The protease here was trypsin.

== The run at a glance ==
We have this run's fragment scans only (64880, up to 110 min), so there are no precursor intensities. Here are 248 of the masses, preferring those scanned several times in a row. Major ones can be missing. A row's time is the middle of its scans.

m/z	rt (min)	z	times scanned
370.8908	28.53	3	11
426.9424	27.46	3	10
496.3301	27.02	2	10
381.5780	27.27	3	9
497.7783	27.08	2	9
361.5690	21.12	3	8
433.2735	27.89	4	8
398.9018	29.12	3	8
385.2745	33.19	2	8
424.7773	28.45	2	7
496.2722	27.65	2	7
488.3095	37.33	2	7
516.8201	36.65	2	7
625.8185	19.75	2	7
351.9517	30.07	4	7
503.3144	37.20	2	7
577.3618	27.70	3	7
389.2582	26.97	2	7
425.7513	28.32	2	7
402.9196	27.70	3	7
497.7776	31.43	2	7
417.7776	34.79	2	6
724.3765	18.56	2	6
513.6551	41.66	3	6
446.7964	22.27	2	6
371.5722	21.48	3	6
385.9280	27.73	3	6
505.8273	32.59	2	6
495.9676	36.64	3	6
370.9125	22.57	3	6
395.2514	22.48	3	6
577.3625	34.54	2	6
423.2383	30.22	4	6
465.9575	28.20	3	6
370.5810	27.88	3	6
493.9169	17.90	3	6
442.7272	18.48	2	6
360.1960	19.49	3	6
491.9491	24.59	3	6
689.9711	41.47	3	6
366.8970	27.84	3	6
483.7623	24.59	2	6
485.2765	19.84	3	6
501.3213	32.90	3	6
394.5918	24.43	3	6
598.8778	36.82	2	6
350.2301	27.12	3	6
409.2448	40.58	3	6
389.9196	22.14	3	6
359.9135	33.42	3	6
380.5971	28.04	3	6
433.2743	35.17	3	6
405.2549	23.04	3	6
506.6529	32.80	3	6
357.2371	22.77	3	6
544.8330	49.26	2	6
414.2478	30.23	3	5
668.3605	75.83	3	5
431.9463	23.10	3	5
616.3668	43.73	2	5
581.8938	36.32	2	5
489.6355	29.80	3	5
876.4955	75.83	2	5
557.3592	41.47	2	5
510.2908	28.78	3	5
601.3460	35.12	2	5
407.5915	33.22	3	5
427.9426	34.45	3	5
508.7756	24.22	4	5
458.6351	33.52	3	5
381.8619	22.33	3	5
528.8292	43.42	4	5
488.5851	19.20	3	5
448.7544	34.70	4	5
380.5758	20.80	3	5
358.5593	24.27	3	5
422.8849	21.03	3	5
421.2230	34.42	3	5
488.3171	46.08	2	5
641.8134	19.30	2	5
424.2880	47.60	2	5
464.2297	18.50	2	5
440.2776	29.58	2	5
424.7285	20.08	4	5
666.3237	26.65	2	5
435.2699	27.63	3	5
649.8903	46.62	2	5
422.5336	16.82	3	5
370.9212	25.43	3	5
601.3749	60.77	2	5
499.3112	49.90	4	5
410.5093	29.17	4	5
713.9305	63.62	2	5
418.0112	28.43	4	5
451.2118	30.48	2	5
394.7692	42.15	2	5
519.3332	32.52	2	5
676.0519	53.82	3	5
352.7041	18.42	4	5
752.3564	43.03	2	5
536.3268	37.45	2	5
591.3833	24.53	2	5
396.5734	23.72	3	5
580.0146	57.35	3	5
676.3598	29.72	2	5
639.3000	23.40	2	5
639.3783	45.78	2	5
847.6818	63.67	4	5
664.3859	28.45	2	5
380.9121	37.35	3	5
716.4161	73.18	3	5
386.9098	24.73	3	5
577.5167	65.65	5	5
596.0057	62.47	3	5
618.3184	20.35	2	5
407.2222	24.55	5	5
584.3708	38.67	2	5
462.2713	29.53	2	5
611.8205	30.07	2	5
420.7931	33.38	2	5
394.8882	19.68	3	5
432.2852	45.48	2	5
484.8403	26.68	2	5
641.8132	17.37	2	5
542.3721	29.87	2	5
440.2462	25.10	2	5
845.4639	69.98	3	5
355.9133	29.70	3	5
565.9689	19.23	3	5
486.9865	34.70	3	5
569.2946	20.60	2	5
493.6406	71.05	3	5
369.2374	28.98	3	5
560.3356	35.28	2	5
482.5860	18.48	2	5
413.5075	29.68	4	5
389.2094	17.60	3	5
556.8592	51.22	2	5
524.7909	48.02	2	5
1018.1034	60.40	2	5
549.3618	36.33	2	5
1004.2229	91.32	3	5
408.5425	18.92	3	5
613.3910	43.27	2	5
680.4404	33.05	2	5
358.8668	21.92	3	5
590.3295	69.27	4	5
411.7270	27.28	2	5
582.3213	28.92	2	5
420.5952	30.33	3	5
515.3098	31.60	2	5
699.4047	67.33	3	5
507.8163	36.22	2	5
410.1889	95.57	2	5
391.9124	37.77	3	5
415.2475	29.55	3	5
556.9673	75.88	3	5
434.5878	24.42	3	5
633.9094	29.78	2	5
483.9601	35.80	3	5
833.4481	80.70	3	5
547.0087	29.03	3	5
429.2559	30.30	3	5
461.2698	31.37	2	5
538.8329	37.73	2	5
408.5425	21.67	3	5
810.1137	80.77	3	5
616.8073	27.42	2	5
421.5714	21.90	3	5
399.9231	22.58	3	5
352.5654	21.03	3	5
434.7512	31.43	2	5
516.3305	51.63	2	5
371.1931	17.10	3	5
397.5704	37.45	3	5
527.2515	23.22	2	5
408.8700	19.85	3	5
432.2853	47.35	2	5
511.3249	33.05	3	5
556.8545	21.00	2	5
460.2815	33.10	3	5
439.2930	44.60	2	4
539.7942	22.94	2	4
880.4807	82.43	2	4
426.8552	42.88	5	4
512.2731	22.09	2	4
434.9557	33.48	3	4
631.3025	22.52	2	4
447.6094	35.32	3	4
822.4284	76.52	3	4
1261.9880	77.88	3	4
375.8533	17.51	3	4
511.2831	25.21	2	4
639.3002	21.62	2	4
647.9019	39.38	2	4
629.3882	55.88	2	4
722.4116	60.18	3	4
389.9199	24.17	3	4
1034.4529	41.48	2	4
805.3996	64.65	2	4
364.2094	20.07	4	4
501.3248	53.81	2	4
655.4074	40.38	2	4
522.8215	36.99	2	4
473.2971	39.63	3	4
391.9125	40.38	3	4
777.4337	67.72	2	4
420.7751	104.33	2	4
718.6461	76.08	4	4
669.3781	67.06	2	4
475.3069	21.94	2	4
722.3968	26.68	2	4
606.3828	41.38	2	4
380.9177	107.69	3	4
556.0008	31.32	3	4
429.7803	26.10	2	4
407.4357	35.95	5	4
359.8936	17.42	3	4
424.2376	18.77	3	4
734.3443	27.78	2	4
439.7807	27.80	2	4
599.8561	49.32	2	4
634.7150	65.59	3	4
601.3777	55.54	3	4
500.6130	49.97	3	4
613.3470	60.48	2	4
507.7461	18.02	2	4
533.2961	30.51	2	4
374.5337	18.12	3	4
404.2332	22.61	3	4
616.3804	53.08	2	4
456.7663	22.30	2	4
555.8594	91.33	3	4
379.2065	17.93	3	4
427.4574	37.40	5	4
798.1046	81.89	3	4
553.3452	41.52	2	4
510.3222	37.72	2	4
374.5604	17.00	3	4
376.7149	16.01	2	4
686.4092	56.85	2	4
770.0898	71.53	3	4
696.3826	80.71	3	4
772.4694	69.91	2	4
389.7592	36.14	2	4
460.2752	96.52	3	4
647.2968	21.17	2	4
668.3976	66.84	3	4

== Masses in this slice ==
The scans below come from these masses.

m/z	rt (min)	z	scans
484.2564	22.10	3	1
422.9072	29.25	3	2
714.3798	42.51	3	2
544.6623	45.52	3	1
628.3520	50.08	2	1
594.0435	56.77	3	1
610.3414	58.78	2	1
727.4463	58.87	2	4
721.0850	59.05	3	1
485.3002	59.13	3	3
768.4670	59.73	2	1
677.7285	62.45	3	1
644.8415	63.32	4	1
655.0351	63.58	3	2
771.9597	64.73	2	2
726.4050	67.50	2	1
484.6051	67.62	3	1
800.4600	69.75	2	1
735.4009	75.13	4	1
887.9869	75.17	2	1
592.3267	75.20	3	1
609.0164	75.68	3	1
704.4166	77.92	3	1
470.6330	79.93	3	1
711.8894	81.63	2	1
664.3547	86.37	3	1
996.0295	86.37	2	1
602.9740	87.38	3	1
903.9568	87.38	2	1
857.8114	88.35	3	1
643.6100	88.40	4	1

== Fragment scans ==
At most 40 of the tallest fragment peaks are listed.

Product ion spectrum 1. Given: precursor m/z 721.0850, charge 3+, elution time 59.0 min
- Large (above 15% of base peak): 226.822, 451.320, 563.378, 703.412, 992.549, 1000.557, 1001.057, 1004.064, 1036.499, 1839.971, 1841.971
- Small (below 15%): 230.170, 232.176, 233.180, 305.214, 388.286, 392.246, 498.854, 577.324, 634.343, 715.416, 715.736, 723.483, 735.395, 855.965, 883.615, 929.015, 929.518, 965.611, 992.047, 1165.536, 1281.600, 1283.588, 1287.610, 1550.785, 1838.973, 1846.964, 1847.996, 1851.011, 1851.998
Call: [TMTpro]-SGQGTWDELK[TMTpro]K[TMTpro]
Estimated probability: 99%
Peak annotations:
y1 451.320
y4^2 563.378
b7 1036.499
b1 392.246
whole tag 305.214
b10^2 855.965
prec-NH3^3 715.416
b3 577.324
b5 735.395
y2 883.615
b4 634.343
b8 1165.536
y3^2 498.854

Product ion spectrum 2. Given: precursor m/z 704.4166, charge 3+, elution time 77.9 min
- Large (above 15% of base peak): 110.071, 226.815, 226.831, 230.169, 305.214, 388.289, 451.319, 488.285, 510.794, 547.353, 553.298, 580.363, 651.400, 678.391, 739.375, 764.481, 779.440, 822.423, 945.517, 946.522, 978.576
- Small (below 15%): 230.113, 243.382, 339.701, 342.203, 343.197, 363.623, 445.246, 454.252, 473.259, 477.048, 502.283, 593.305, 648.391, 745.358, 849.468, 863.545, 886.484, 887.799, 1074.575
Call: MNK[TMTpro]TQLIDVIAEK[TMTpro]
Estimated probability: 99%
Peak annotations:
y3 651.400
y1 451.319
y4 764.481
y2 580.363
int. NK[TMTpro] 547.353
b6^2 510.794
whole tag 305.214
y6 978.576
b4 779.440
b3 678.391
b6-NH3^2 502.283
int. LID 342.203
int. TQ 230.113
y5 863.545
b3^2 339.701
b5^2 454.252
b5-H2O^2 445.246
int. TQL 343.197

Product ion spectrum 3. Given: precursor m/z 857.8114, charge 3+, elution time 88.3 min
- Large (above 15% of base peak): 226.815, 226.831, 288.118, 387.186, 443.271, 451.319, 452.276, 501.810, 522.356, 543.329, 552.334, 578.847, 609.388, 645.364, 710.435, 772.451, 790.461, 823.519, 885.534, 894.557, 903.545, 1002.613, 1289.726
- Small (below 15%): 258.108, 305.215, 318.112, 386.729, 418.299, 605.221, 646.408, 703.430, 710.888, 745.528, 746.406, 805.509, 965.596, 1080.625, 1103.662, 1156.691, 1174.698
Call: [TMTpro]-ILDGSIVTADMADAAITSAK[TMTpro]
Estimated probability: 99%
Peak annotations:
y4 710.435
b6 903.545
b7 1002.613
b5 790.461
y3 609.388
y2 522.356
y1 451.319
y5 823.519
b10 1289.726
int. TAD 288.118
b5-H2O 772.451
int. VTAD 387.186
y6 894.557
b6-H2O 885.534
int. ADM 318.112
b3 646.408
b8 1103.662
b1 418.299
b9 1174.698
y8 1080.625
y7 965.596
b9-H2O 1156.691
int. ADA 258.108
y5-H2O 805.509
b4 703.430
whole tag 305.215

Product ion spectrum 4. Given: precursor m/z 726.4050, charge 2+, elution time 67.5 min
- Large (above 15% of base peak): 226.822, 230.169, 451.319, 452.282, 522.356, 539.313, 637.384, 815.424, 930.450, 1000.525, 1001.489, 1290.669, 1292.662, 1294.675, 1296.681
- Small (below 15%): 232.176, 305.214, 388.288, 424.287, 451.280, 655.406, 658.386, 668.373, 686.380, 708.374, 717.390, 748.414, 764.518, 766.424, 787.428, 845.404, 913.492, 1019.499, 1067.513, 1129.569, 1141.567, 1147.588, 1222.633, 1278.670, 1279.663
Call: [TMTpro]-FSFEDAK[TMTpro]
Estimated probability: 99%
Peak annotations:
b5 930.450
y2 522.356
b1 452.282
y6 1000.525
y1 451.319
b4 815.424
b6 1001.489
y3 637.384
b2 539.313
a1 424.287
whole tag 305.214
y5 913.492
y4 766.424
b3 686.380
a3 658.386
a4 787.428
b3-H2O 668.373
y4-H2O 748.414

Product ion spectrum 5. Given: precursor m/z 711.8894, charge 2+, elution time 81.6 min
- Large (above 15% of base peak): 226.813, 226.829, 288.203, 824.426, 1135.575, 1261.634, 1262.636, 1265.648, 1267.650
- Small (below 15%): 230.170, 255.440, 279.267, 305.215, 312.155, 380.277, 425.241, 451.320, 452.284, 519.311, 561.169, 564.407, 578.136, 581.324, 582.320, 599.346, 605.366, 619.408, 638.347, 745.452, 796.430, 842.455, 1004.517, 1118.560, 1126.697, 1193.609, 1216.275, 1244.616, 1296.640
Call: [TMTpro]-FEGWPVDIR
Estimated probability: 98%
Peak annotations:
y2 288.203
b7 1135.575
b4 824.426
a4 796.430
y7 842.455
b3 638.347
whole tag 305.215
b2 581.324
int. PVD 312.155
b1 452.284
y5 599.346
y5-NH3 582.320
int. PVDI 425.241

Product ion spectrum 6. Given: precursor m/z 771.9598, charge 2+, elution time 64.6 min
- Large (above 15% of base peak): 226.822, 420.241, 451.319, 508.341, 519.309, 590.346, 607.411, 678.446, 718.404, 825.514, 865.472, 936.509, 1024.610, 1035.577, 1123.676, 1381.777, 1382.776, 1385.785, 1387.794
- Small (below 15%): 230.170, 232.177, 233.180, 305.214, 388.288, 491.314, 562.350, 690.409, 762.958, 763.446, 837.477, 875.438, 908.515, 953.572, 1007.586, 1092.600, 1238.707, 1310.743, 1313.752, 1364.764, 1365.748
Call: [TMTpro]-DVAQFAVGK[TMTpro]
Estimated probability: 99%
Peak annotations:
y2 508.341
b6 936.509
b1 420.241
b4 718.404
b5 865.472
b7 1035.577
b3 590.346
y3 607.411
y4 678.446
y5 825.514
b2 519.309
y7 1024.610
y1 451.319
y8 1123.676
y6 953.572
a5 837.477
a4 690.409
whole tag 305.214
b8 1092.600
a2 491.314
a6 908.515
y7-NH3 1007.586
prec-H2O^2 762.958
prec-NH3^2 763.446

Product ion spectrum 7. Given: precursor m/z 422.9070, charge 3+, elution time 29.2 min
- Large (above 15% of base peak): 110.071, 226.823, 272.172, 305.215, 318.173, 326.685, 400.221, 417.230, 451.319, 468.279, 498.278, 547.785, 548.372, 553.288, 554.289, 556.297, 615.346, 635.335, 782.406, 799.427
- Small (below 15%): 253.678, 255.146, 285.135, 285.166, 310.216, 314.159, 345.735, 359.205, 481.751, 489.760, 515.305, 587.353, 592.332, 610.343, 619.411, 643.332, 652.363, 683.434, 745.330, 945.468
Call: [TMTpro]-YFHSRPR
Estimated probability: 90%
Peak annotations:
b5^2 498.278
y6-NH3 782.406
b1 468.279
imm H 110.071
y5-NH3 635.335
b2 615.346
prec-NH3^3 417.230
whole tag 305.215
y2 272.172
y6^2 400.221
y6 799.427
y5^2 326.685
y5-NH3^2 318.173
y4 515.305
a2 587.353
b5-NH3^2 489.760
int. FH 285.135
y2-NH3 255.146
y5 652.363

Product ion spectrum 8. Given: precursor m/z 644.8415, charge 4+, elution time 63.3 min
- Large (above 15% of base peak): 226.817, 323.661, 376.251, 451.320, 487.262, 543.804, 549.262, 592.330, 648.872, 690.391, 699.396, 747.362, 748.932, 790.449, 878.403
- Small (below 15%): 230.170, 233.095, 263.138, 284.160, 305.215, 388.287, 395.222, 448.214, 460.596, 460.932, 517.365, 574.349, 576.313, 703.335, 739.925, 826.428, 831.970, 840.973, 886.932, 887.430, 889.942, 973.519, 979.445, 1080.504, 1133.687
Call: [TMTpro]-HRYPDLPITVTTMTPTGSER
Estimated probability: 99%
Peak annotations:
b9^2 699.396
b6^2 543.804
b8^2 648.872
b9-H2O^2 690.391
b5^2 487.262
b11-H2O^2 790.449
y7 747.362
b7^2 592.330
y8 878.403
b10^2 748.932
y6^2 323.661
y5 549.262
b10-H2O^2 739.925
y4 448.214
b12-H2O^2 840.973
whole tag 305.215
y9 979.445
b5 973.519
y10 1080.504
b7^3 395.222
int. TM 233.095

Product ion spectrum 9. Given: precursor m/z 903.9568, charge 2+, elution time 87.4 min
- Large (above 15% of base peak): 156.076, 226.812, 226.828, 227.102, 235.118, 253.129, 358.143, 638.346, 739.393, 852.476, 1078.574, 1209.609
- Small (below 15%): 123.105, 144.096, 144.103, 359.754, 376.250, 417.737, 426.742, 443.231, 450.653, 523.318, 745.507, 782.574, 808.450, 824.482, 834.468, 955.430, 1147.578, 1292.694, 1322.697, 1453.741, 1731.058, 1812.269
Call: [TMTpro]-AFDTLPEMIMTPH
Estimated probability: 99%
Peak annotations:
b5 852.476
y2 253.129
b4 739.393
y1 156.076
y2-H2O 235.118
b7 1078.574
int. PE 227.102
b8 1209.609
b3 638.346
int. PEM 358.143
b1 376.250
b9 1322.697
a5 824.482
b5-H2O 834.468
b2 523.318
int. IMTP 443.231
y8 955.430
b10 1453.741

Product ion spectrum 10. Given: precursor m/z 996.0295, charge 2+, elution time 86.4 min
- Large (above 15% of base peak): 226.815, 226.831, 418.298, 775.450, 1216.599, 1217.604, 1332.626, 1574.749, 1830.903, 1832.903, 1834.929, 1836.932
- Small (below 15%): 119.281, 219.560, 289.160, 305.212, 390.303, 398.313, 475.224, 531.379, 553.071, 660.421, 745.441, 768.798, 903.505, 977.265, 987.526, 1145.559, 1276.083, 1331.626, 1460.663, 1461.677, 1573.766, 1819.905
Call: [TMTpro]-LLEDAGLNSWLGEGGR
Estimated probability: 99%
Peak annotations:
b1 418.298
y12 1216.599
b4 775.450
y13 isotope 1332.626
b3 660.421
a1 390.303
y3 289.160
whole tag 305.212
y13 1331.626
y14 isotope 1461.677
b2 531.379
y14 1460.663
y11 1145.559
b6 903.505
y5 475.224

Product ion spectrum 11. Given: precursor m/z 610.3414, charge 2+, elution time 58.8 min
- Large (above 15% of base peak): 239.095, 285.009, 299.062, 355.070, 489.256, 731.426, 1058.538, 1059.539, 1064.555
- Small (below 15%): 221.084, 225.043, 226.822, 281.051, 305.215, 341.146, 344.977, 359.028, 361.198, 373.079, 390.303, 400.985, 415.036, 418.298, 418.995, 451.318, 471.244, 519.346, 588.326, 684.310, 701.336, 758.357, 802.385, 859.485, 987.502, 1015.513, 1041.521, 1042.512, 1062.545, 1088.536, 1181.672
Call: [TMTpro]-LTPDQWR
Estimated probability: 98%
Peak annotations:
y3 489.256
b4 731.426
b2 519.346
b1 418.298
b5 859.485
y5 701.336
y5-NH3 684.310
y6 802.385
whole tag 305.215
int. PDQ 341.146
a1 390.303
y3-H2O 471.244
y2 361.198

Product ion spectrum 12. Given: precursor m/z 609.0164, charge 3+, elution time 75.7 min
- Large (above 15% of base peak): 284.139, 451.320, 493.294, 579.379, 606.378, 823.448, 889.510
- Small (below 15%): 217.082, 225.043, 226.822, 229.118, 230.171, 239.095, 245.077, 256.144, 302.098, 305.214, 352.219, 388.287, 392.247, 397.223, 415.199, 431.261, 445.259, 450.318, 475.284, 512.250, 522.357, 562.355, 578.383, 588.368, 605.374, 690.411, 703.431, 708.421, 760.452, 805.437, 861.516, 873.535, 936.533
Call: [TMTpro]-STLPWIDEGAK[TMTpro]
Estimated probability: 99%
Peak annotations:
b3 606.378
y3 579.379
y1 451.320
b5 889.510
y5 823.448
b2 493.294
int. PW 284.139
y2 522.357
a3 578.383
int. PWID 512.250
a5 861.516
y4 708.421
int. PW-CO 256.144
b3-H2O 588.368
b2-H2O 475.284
int. DE 245.077
b1 392.247
y4-H2O 690.411
b4 703.431
y6 936.533
y3-NH3 562.355
int. ID 229.118
int. DEG 302.098
whole tag 305.214
int. LPW 397.223
int. WID 415.199
int. DE-CO 217.082
y5-H2O 805.437

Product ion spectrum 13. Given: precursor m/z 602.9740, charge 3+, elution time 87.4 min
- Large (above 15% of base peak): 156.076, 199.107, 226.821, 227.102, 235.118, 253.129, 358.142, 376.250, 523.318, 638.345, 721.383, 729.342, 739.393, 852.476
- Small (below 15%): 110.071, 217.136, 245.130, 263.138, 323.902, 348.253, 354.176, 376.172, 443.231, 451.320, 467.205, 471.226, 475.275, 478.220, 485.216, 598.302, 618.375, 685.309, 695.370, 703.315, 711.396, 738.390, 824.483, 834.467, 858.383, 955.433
The same neutral mass as scan 9, in a different charge state and at about the same time. Recurring here: scan 9's b1, b2, b3, b4, b5, y1, y2 and y8.
Call: [TMTpro]-AFDTLPEMIMTPH
Estimated probability: 99%
Peak annotations:
b4 739.393
b3 638.345
y2 253.129
b4-H2O 721.383
int. PE 227.102
int. PEM 358.142
b1 376.250
b5 852.476
y6 729.342
y2-H2O 235.118
b2 523.318
int. TP 199.107
y1 156.076
a5 824.483
int. LPEM 471.226
y7 858.383
y4 485.216
a4 711.396
y4-H2O 467.205
a1 348.253
y3 354.176
int. PEMIMT 703.315
y8 955.433
y8^2 478.220
imm H 110.071
int. MIM 376.172
y5 598.302
int. MI-CO 217.136
int. IMTP 443.231
b5-H2O 834.467
int. MI 245.130

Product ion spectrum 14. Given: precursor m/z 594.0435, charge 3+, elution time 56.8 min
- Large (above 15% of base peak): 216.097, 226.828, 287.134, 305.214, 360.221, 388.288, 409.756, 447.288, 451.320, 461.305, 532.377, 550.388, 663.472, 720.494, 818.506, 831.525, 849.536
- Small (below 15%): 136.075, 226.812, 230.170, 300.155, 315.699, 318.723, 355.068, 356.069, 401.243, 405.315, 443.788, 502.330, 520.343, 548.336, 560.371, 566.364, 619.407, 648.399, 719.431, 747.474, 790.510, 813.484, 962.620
Call: VK[TMTpro]SQAIEGLVK[TMTpro]
Estimated probability: 99%
Peak annotations:
y1 451.320
y2 550.388
y4 720.494
y5 849.536
b2 532.377
b5 818.506
b5^2 409.756
whole tag 305.214
int. SQ 216.097
int. SQA 287.134
y5-H2O 831.525
y3 663.472
int. K[TMTpro]S-H2O 502.330
int. IEG 300.155
b4 747.474
b3 619.407
int. K[TMTpro]SQ 648.399
int. K[TMTpro]S 520.343
b5-NH3^2 401.243
y6 962.620
a5 790.510

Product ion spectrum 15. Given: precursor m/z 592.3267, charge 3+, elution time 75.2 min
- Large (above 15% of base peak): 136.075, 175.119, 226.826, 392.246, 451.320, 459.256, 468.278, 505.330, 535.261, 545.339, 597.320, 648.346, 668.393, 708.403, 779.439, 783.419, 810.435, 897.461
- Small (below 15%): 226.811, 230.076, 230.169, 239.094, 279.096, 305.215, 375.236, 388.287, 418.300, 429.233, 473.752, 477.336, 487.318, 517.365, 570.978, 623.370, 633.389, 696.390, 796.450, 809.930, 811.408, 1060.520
Call: [TMTpro]-SIYDNVAYGLTVR
Estimated probability: 99%
Peak annotations:
y7 779.439
b5 897.461
y6 708.403
b4 783.419
b2 505.330
y5 545.339
imm Y 136.075
b3 668.393
b1 392.246
y1 175.119
whole tag 305.215
b2-H2O 487.318
a2 477.336
int. YD 279.096
y3 375.236
int. DN 230.076

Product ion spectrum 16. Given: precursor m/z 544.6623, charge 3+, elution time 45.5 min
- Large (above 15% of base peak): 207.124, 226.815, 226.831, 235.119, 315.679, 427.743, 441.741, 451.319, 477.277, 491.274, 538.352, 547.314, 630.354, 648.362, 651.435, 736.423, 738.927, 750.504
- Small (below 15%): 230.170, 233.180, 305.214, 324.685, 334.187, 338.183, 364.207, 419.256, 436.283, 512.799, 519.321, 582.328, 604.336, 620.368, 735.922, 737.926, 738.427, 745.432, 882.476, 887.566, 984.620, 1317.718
Call: [TMTpro]-GGQTPHVLSK[TMTpro]
Estimated probability: 99%
Peak annotations:
b4 648.362
b6^2 441.741
y3 651.435
y2 538.352
b3 547.314
y4 750.504
int. PH-CO 207.124
y1 451.319
b4-H2O 630.354
int. PH 235.119
b7^2 491.274
whole tag 305.214
y6 984.620
a4 620.368
b6 882.476
b2 419.256
y5 887.566
a3 519.321
b9-H2O^2 582.328
int. PHV 334.187

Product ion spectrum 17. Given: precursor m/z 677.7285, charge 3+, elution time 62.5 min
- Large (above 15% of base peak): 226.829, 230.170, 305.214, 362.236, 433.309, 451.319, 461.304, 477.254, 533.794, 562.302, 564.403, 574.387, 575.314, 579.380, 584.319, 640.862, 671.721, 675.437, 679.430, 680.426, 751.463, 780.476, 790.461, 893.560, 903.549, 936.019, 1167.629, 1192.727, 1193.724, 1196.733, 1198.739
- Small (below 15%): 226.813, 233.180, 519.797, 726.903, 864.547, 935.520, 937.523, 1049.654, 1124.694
Call: [TMTpro]-REFESITIATQK[TMTpro]
Estimated probability: 99%
Peak annotations:
y1 451.319
b7^2 584.319
y3 680.426
y4 751.463
b7-H2O^2 575.314
b8^2 640.862
y2 579.380
whole tag 305.214
b6^2 533.794
b5^2 477.254
b7 1167.629
y1-H2O 433.309
prec-H2O^3 671.721
y5 864.547
b10^2 726.903
Probably mixed in: [TMTpro]-GVITDIK[TMTpro], charge 2, m/z 677.43; its peaks: b2 461.304, y2 564.403, b3 574.387, b4 675.437, y3 679.430, y4 780.476, b5 790.461, y5 893.560, b6 903.549

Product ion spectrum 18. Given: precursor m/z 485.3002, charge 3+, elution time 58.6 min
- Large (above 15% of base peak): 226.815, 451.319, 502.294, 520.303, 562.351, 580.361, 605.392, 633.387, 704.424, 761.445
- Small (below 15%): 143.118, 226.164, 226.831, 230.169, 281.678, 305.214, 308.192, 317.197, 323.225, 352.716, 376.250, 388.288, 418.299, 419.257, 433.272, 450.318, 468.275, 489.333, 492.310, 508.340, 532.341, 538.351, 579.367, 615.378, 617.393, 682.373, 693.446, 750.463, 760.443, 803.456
Call: [TMTpro]-AGSLAGIEK[TMTpro]
Estimated probability: 99%
Peak annotations:
y2 580.361
b6 761.445
y1 451.319
b3 520.303
b4 633.387
b5 704.424
b3-H2O 502.294
y2-H2O 562.351
a4 605.392
whole tag 305.214
y2-H2O^2 281.678
y4 750.463
b1 376.250
a3 492.310
b2 433.272
b4-H2O 615.378
y1^2 226.164
y3 693.446

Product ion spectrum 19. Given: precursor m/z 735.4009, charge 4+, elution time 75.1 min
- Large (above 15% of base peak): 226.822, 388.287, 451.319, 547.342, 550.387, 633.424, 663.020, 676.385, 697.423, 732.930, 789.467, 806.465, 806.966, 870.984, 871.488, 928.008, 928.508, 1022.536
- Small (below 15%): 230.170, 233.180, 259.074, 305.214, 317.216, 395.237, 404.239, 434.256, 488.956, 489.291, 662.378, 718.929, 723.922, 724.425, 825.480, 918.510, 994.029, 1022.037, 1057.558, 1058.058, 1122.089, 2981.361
Call: [TMTpro]-EIELENK[TMTpro]FENMGAQM[Oxidation]VK[TMTpro]
Estimated probability: 99%
Peak annotations:
y1 451.319
y2 550.387
b3 676.385
b7^2 732.930
b10^2 isotope 928.508
b9^2 isotope 871.488
b10^2 928.008
b8^2 isotope 806.966
y3 697.423
b2 547.342
b8^2 806.465
b9^2 870.984
y3-CH4SO 633.424
b4 789.467
b1 434.256
b13^2 isotope 1058.058
whole tag 305.214
b5 918.510
b7-H2O^2 isotope 724.425
b7-H2O^2 723.922
b13^2 1057.558
b12^2 1022.037
y4 825.480

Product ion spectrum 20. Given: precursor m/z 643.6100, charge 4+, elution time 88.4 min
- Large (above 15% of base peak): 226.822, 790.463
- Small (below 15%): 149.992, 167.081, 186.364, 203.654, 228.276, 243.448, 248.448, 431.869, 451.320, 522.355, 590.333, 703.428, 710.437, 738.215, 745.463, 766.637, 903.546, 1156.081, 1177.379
The same neutral mass as scan 3, at another charge and at about the same time. The peaks in common include scan 3's b4, b5, b6, y1, y2 and y4.
Call: [TMTpro]-ILDGSIVTADMADAAITSAK[TMTpro]
Estimated probability: 90%
Peak annotations:
b5 790.463
y1 451.320
y2 522.355
y4 710.437
b6 903.546
b4 703.428

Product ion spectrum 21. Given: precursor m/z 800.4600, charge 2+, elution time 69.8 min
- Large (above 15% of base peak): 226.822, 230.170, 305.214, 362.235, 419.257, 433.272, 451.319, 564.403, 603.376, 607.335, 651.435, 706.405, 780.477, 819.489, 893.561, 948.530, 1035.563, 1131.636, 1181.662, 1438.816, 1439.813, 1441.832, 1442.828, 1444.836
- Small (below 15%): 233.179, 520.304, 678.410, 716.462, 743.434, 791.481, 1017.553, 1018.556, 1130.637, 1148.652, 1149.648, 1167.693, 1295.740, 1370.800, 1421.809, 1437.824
Call: [TMTpro]-NPVQIINEAAAR
Estimated probability: 60%
Also possible: anything else [40%]
Peak annotations:
y11 1181.662
b1 419.257
whole tag 305.214
b4 743.434

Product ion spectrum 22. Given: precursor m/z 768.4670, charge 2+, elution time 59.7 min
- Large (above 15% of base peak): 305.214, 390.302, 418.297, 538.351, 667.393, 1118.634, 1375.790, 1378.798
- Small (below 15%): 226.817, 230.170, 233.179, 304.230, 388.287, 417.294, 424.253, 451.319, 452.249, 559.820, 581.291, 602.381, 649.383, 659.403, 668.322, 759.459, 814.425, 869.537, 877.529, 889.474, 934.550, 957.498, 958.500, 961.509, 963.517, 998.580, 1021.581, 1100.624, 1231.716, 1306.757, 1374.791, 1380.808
Call: [TMTpro]-IPSGPIESK[TMTpro]
Estimated probability: 99%
Peak annotations:
b1 418.297
y8 1118.634
a1 390.302
whole tag 305.214
y2 538.351
y3 667.393
y6 934.550
y5 877.529
y1 451.319
y8^2 559.820
y7 1021.581
y8-H2O 1100.624
b4 659.403
b7 998.580
b3 602.381
int. PSGPIE 581.291
int. PSGPI 452.249
prec-H2O^2 759.459
b6 869.537
y3-H2O 649.383

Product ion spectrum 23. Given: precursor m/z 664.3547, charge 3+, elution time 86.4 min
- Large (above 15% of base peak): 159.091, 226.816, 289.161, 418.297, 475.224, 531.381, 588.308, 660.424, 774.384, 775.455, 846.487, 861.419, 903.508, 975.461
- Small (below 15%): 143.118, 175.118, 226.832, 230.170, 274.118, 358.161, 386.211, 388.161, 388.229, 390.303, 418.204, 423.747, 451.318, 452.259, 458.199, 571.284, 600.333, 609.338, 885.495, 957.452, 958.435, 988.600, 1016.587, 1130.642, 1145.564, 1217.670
Same neutral mass as scan 10, in a different charge state and at about the same time. Shared peaks include that scan's b1, b2, b3, b4, b6, y3, y5 and y11.
Call: [TMTpro]-LLEDAGLNSWLGEGGR
Estimated probability: 99%
Peak annotations:
b6 903.508
y5 475.224
y6 588.308
b4 775.455
y9 975.461
b1 418.297
b2 531.381
y8 861.419
y7 774.384
b5 846.487
b3 660.424
y3 289.161
imm W 159.091
y9-NH3 958.435
b7 1016.587
b9 1217.670
y11 1145.564
y9-H2O 957.452
a7 988.600
a1 390.303
y5-NH3 458.199
y1 175.118
y4 418.204
b8 1130.642
int. SW 274.118
int. LED 358.161
y6-NH3 571.284
b6-H2O 885.495
int. NSW 388.161

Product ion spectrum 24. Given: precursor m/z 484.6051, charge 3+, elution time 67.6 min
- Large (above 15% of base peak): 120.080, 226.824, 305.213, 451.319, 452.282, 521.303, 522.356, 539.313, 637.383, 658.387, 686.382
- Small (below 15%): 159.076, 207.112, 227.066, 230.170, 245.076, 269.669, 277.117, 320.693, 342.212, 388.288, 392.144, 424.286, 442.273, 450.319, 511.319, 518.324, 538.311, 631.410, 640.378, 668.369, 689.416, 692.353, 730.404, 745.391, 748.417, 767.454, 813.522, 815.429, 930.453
The same neutral mass as scan 4, in a different charge state and at about the same time. Recurring here: scan 4's b1, b2, b3, b4, b5, y1, y2 and y3.
Call: [TMTpro]-FSFEDAK[TMTpro]
Estimated probability: 99%
Peak annotations:
y1 451.319
b2 539.313
imm F 120.080
b1 452.282
b3 686.382
y2 522.356
b2-H2O 521.303
y3 637.383
a3 658.387
whole tag 305.213
b4 815.429
b3-H2O 668.369
b5 930.453
a2 511.319
a1 424.286
int. FE 277.117
int. FED 392.144
y4-H2O 748.417
int. ED 245.076
int. ED-H2O 227.066

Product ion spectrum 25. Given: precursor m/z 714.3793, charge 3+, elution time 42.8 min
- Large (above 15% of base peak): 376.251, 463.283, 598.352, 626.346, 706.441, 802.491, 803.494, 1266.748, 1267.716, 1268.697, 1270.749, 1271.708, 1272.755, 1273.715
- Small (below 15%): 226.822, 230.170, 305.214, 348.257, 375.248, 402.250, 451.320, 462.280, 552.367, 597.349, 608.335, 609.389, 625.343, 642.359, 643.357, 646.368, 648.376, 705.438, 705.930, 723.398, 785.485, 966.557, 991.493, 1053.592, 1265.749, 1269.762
Call: unassigned
A peptide near this m/z would explain some peaks: [TMTpro]-ASYPPGTK[TMTpro], charge 2, m/z 714.92; its peaks: y1 451.320, b2 463.283, y2 552.367, y3 609.389, b3 626.346, y4 706.441, b4 723.398, y5 803.494, y6 966.557, y7 1053.592

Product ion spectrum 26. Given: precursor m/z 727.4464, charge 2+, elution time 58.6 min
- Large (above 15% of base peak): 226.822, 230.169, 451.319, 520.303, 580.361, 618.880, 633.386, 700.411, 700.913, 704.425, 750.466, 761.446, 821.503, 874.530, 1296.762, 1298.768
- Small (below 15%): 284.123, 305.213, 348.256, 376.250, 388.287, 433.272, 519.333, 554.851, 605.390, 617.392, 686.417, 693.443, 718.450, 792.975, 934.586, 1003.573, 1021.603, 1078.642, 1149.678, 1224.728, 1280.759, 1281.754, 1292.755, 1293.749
The same neutral mass as scan 18, at another charge and at about the same time. Recurring here: scan 18's b3, b4, b5, b6, y1, y2, y3 and y4.
Call: [TMTpro]-AGSLAGIEK[TMTpro]
Estimated probability: 99%
Peak annotations:
y1 451.319
y2 580.361
y4 750.466
b5 704.425
b6 761.446
y5 821.503
b4 633.386
b7 874.530
b3 520.303
b8 1003.573
whole tag 305.213
b1 376.250
y8 1078.642
a4 605.390
a1 348.256
b2 433.272
y6 934.586
y3 693.443
b5-H2O 686.417

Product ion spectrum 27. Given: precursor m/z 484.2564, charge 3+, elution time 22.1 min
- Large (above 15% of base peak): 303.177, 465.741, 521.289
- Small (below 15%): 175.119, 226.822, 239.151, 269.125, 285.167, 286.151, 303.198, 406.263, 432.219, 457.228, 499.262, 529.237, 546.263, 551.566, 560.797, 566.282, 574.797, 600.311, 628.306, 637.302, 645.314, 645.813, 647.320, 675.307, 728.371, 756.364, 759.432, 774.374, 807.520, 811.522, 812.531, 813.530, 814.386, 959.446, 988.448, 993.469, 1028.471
Call: [TMTpro]-TDVRENEQR
Estimated probability: 99%
Peak annotations:
y7^2 465.741
b2 521.289
y2 303.177
y5 675.307
y1 175.119
y6-NH3 814.386
y4 546.263
y7-NH3^2 457.228
b7^2 574.797
y2-NH3 286.151
b1 406.263
y3 432.219
int. VREN 499.262
y8-NH3 1028.471
y4-NH3 529.237
b4-NH3 759.432
y2-H2O 285.167
b7-NH3^2 566.282

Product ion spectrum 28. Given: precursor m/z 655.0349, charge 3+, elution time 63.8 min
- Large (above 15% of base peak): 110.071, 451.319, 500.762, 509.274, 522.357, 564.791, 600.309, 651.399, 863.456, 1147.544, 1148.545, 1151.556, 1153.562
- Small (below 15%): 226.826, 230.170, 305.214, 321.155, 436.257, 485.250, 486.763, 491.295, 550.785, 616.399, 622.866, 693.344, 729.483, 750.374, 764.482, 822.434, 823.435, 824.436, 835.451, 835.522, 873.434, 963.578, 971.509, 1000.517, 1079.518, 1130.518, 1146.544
Call: [TMTpro]-WSDGLHQAIEAK[TMTpro]
Estimated probability: 99%
Peak annotations:
b5 863.456
b7^2 564.791
b6^2 500.762
imm H 110.071
y3 651.399
b8^2 600.309
y2 522.357
y1 451.319
b4 750.374
y4 764.482
y5 835.522
b6 1000.517
y6 963.578
b1 491.295
whole tag 305.214

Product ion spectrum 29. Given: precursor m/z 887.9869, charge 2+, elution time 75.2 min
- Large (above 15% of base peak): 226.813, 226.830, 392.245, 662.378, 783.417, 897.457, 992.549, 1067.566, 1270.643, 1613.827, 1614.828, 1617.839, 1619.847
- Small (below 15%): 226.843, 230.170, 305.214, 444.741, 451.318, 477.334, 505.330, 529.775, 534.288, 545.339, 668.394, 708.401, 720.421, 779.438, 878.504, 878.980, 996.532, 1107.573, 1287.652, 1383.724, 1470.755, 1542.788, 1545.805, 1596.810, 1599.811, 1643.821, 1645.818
The same neutral mass as scan 15, at another charge and at about the same time. Shared peaks include scan 15's b1, b2, b3, b4, b5, y5, y6 and y7.
Call: [TMTpro]-SIYDNVAYGLTVR
Estimated probability: 99%
Peak annotations:
y9 992.549
b4 783.417
y11 1270.643
b1 392.245
b5 897.457
b7 1067.566
b2 505.330
prec-H2O^2 878.980
whole tag 305.214
y10 1107.573
y12 1383.724
b6 996.532
y7 779.438
y8 878.504
b9 1287.652
b3 668.394
y5 545.339
a2 477.334
y6 708.401

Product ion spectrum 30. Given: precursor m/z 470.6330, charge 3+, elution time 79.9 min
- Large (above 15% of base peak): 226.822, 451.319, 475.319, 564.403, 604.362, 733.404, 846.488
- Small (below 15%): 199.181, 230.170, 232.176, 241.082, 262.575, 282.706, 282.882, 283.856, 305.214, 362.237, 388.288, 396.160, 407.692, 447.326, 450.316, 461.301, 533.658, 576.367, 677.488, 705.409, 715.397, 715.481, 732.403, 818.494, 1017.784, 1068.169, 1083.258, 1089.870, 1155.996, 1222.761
Call: [TMTpro]-GLEELLK[TMTpro]
Estimated probability: 98%
Peak annotations:
b4 733.404
y1 451.319
y2 564.403
b3 604.362
b2 475.319
b5 846.488
a4 705.409
b1 362.237
a3 576.367
whole tag 305.214
a2 447.326
y3 677.488
a5 818.494
b4-H2O 715.397
y2^2 282.706

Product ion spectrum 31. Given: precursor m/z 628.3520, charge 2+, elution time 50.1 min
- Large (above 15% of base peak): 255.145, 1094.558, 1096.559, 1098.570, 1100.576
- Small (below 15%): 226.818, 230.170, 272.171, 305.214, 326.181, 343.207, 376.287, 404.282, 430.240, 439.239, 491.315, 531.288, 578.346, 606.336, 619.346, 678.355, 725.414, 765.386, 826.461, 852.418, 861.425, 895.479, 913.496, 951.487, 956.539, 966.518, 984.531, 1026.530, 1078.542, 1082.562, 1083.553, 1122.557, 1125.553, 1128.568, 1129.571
Call: [TMTpro]-VSSFTSAPR
Estimated probability: 99%
Peak annotations:
y2-NH3 255.145
y8 852.418
b1 404.282
y2 272.171
b6 913.496
b3 578.346
b4 725.414
b6-H2O 895.479
b7 984.531
a1 376.287
prec-H2O^2 619.346
b5 826.461
whole tag 305.214
b7-H2O 966.518
y3-NH3 326.181
y3 343.207
b2 491.315
y4 430.240
y6 678.355
y5 531.288
y7 765.386
a7 956.539

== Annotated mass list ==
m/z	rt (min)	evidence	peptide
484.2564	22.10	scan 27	[TMTpro]-TDVRENEQR
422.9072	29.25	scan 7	[TMTpro]-YFHSRPR
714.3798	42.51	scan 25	no label
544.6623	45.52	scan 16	[TMTpro]-GGQTPHVLSK[TMTpro]
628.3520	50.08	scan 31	[TMTpro]-VSSFTSAPR
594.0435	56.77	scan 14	VK[TMTpro]SQAIEGLVK[TMTpro]
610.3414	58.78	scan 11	[TMTpro]-LTPDQWR
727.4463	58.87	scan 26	[TMTpro]-AGSLAGIEK[TMTpro]
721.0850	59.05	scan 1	[TMTpro]-SGQGTWDELK[TMTpro]K[TMTpro]
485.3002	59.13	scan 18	[TMTpro]-AGSLAGIEK[TMTpro]
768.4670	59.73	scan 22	[TMTpro]-IPSGPIESK[TMTpro]
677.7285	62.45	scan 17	[TMTpro]-REFESITIATQK[TMTpro]
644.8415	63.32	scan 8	[TMTpro]-HRYPDLPITVTTMTPTGSER
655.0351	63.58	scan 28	[TMTpro]-WSDGLHQAIEAK[TMTpro]
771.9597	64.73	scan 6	[TMTpro]-DVAQFAVGK[TMTpro]
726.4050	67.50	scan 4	[TMTpro]-FSFEDAK[TMTpro]
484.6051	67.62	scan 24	[TMTpro]-FSFEDAK[TMTpro]
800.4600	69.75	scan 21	[TMTpro]-NPVQIINEAAAR (uncertain)
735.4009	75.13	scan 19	[TMTpro]-EIELENK[TMTpro]FENMGAQM[Oxidation]VK[TMTpro]
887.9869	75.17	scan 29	[TMTpro]-SIYDNVAYGLTVR
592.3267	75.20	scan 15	[TMTpro]-SIYDNVAYGLTVR
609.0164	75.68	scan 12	[TMTpro]-STLPWIDEGAK[TMTpro]
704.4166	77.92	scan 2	MNK[TMTpro]TQLIDVIAEK[TMTpro]
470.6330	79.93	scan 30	[TMTpro]-GLEELLK[TMTpro]
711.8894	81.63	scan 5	[TMTpro]-FEGWPVDIR
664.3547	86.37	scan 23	[TMTpro]-LLEDAGLNSWLGEGGR
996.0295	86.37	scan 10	[TMTpro]-LLEDAGLNSWLGEGGR
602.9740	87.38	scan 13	[TMTpro]-AFDTLPEMIMTPH
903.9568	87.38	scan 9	[TMTpro]-AFDTLPEMIMTPH
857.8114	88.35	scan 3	[TMTpro]-ILDGSIVTADMADAAITSAK[TMTpro]
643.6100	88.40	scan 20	[TMTpro]-ILDGSIVTADMADAAITSAK[TMTpro]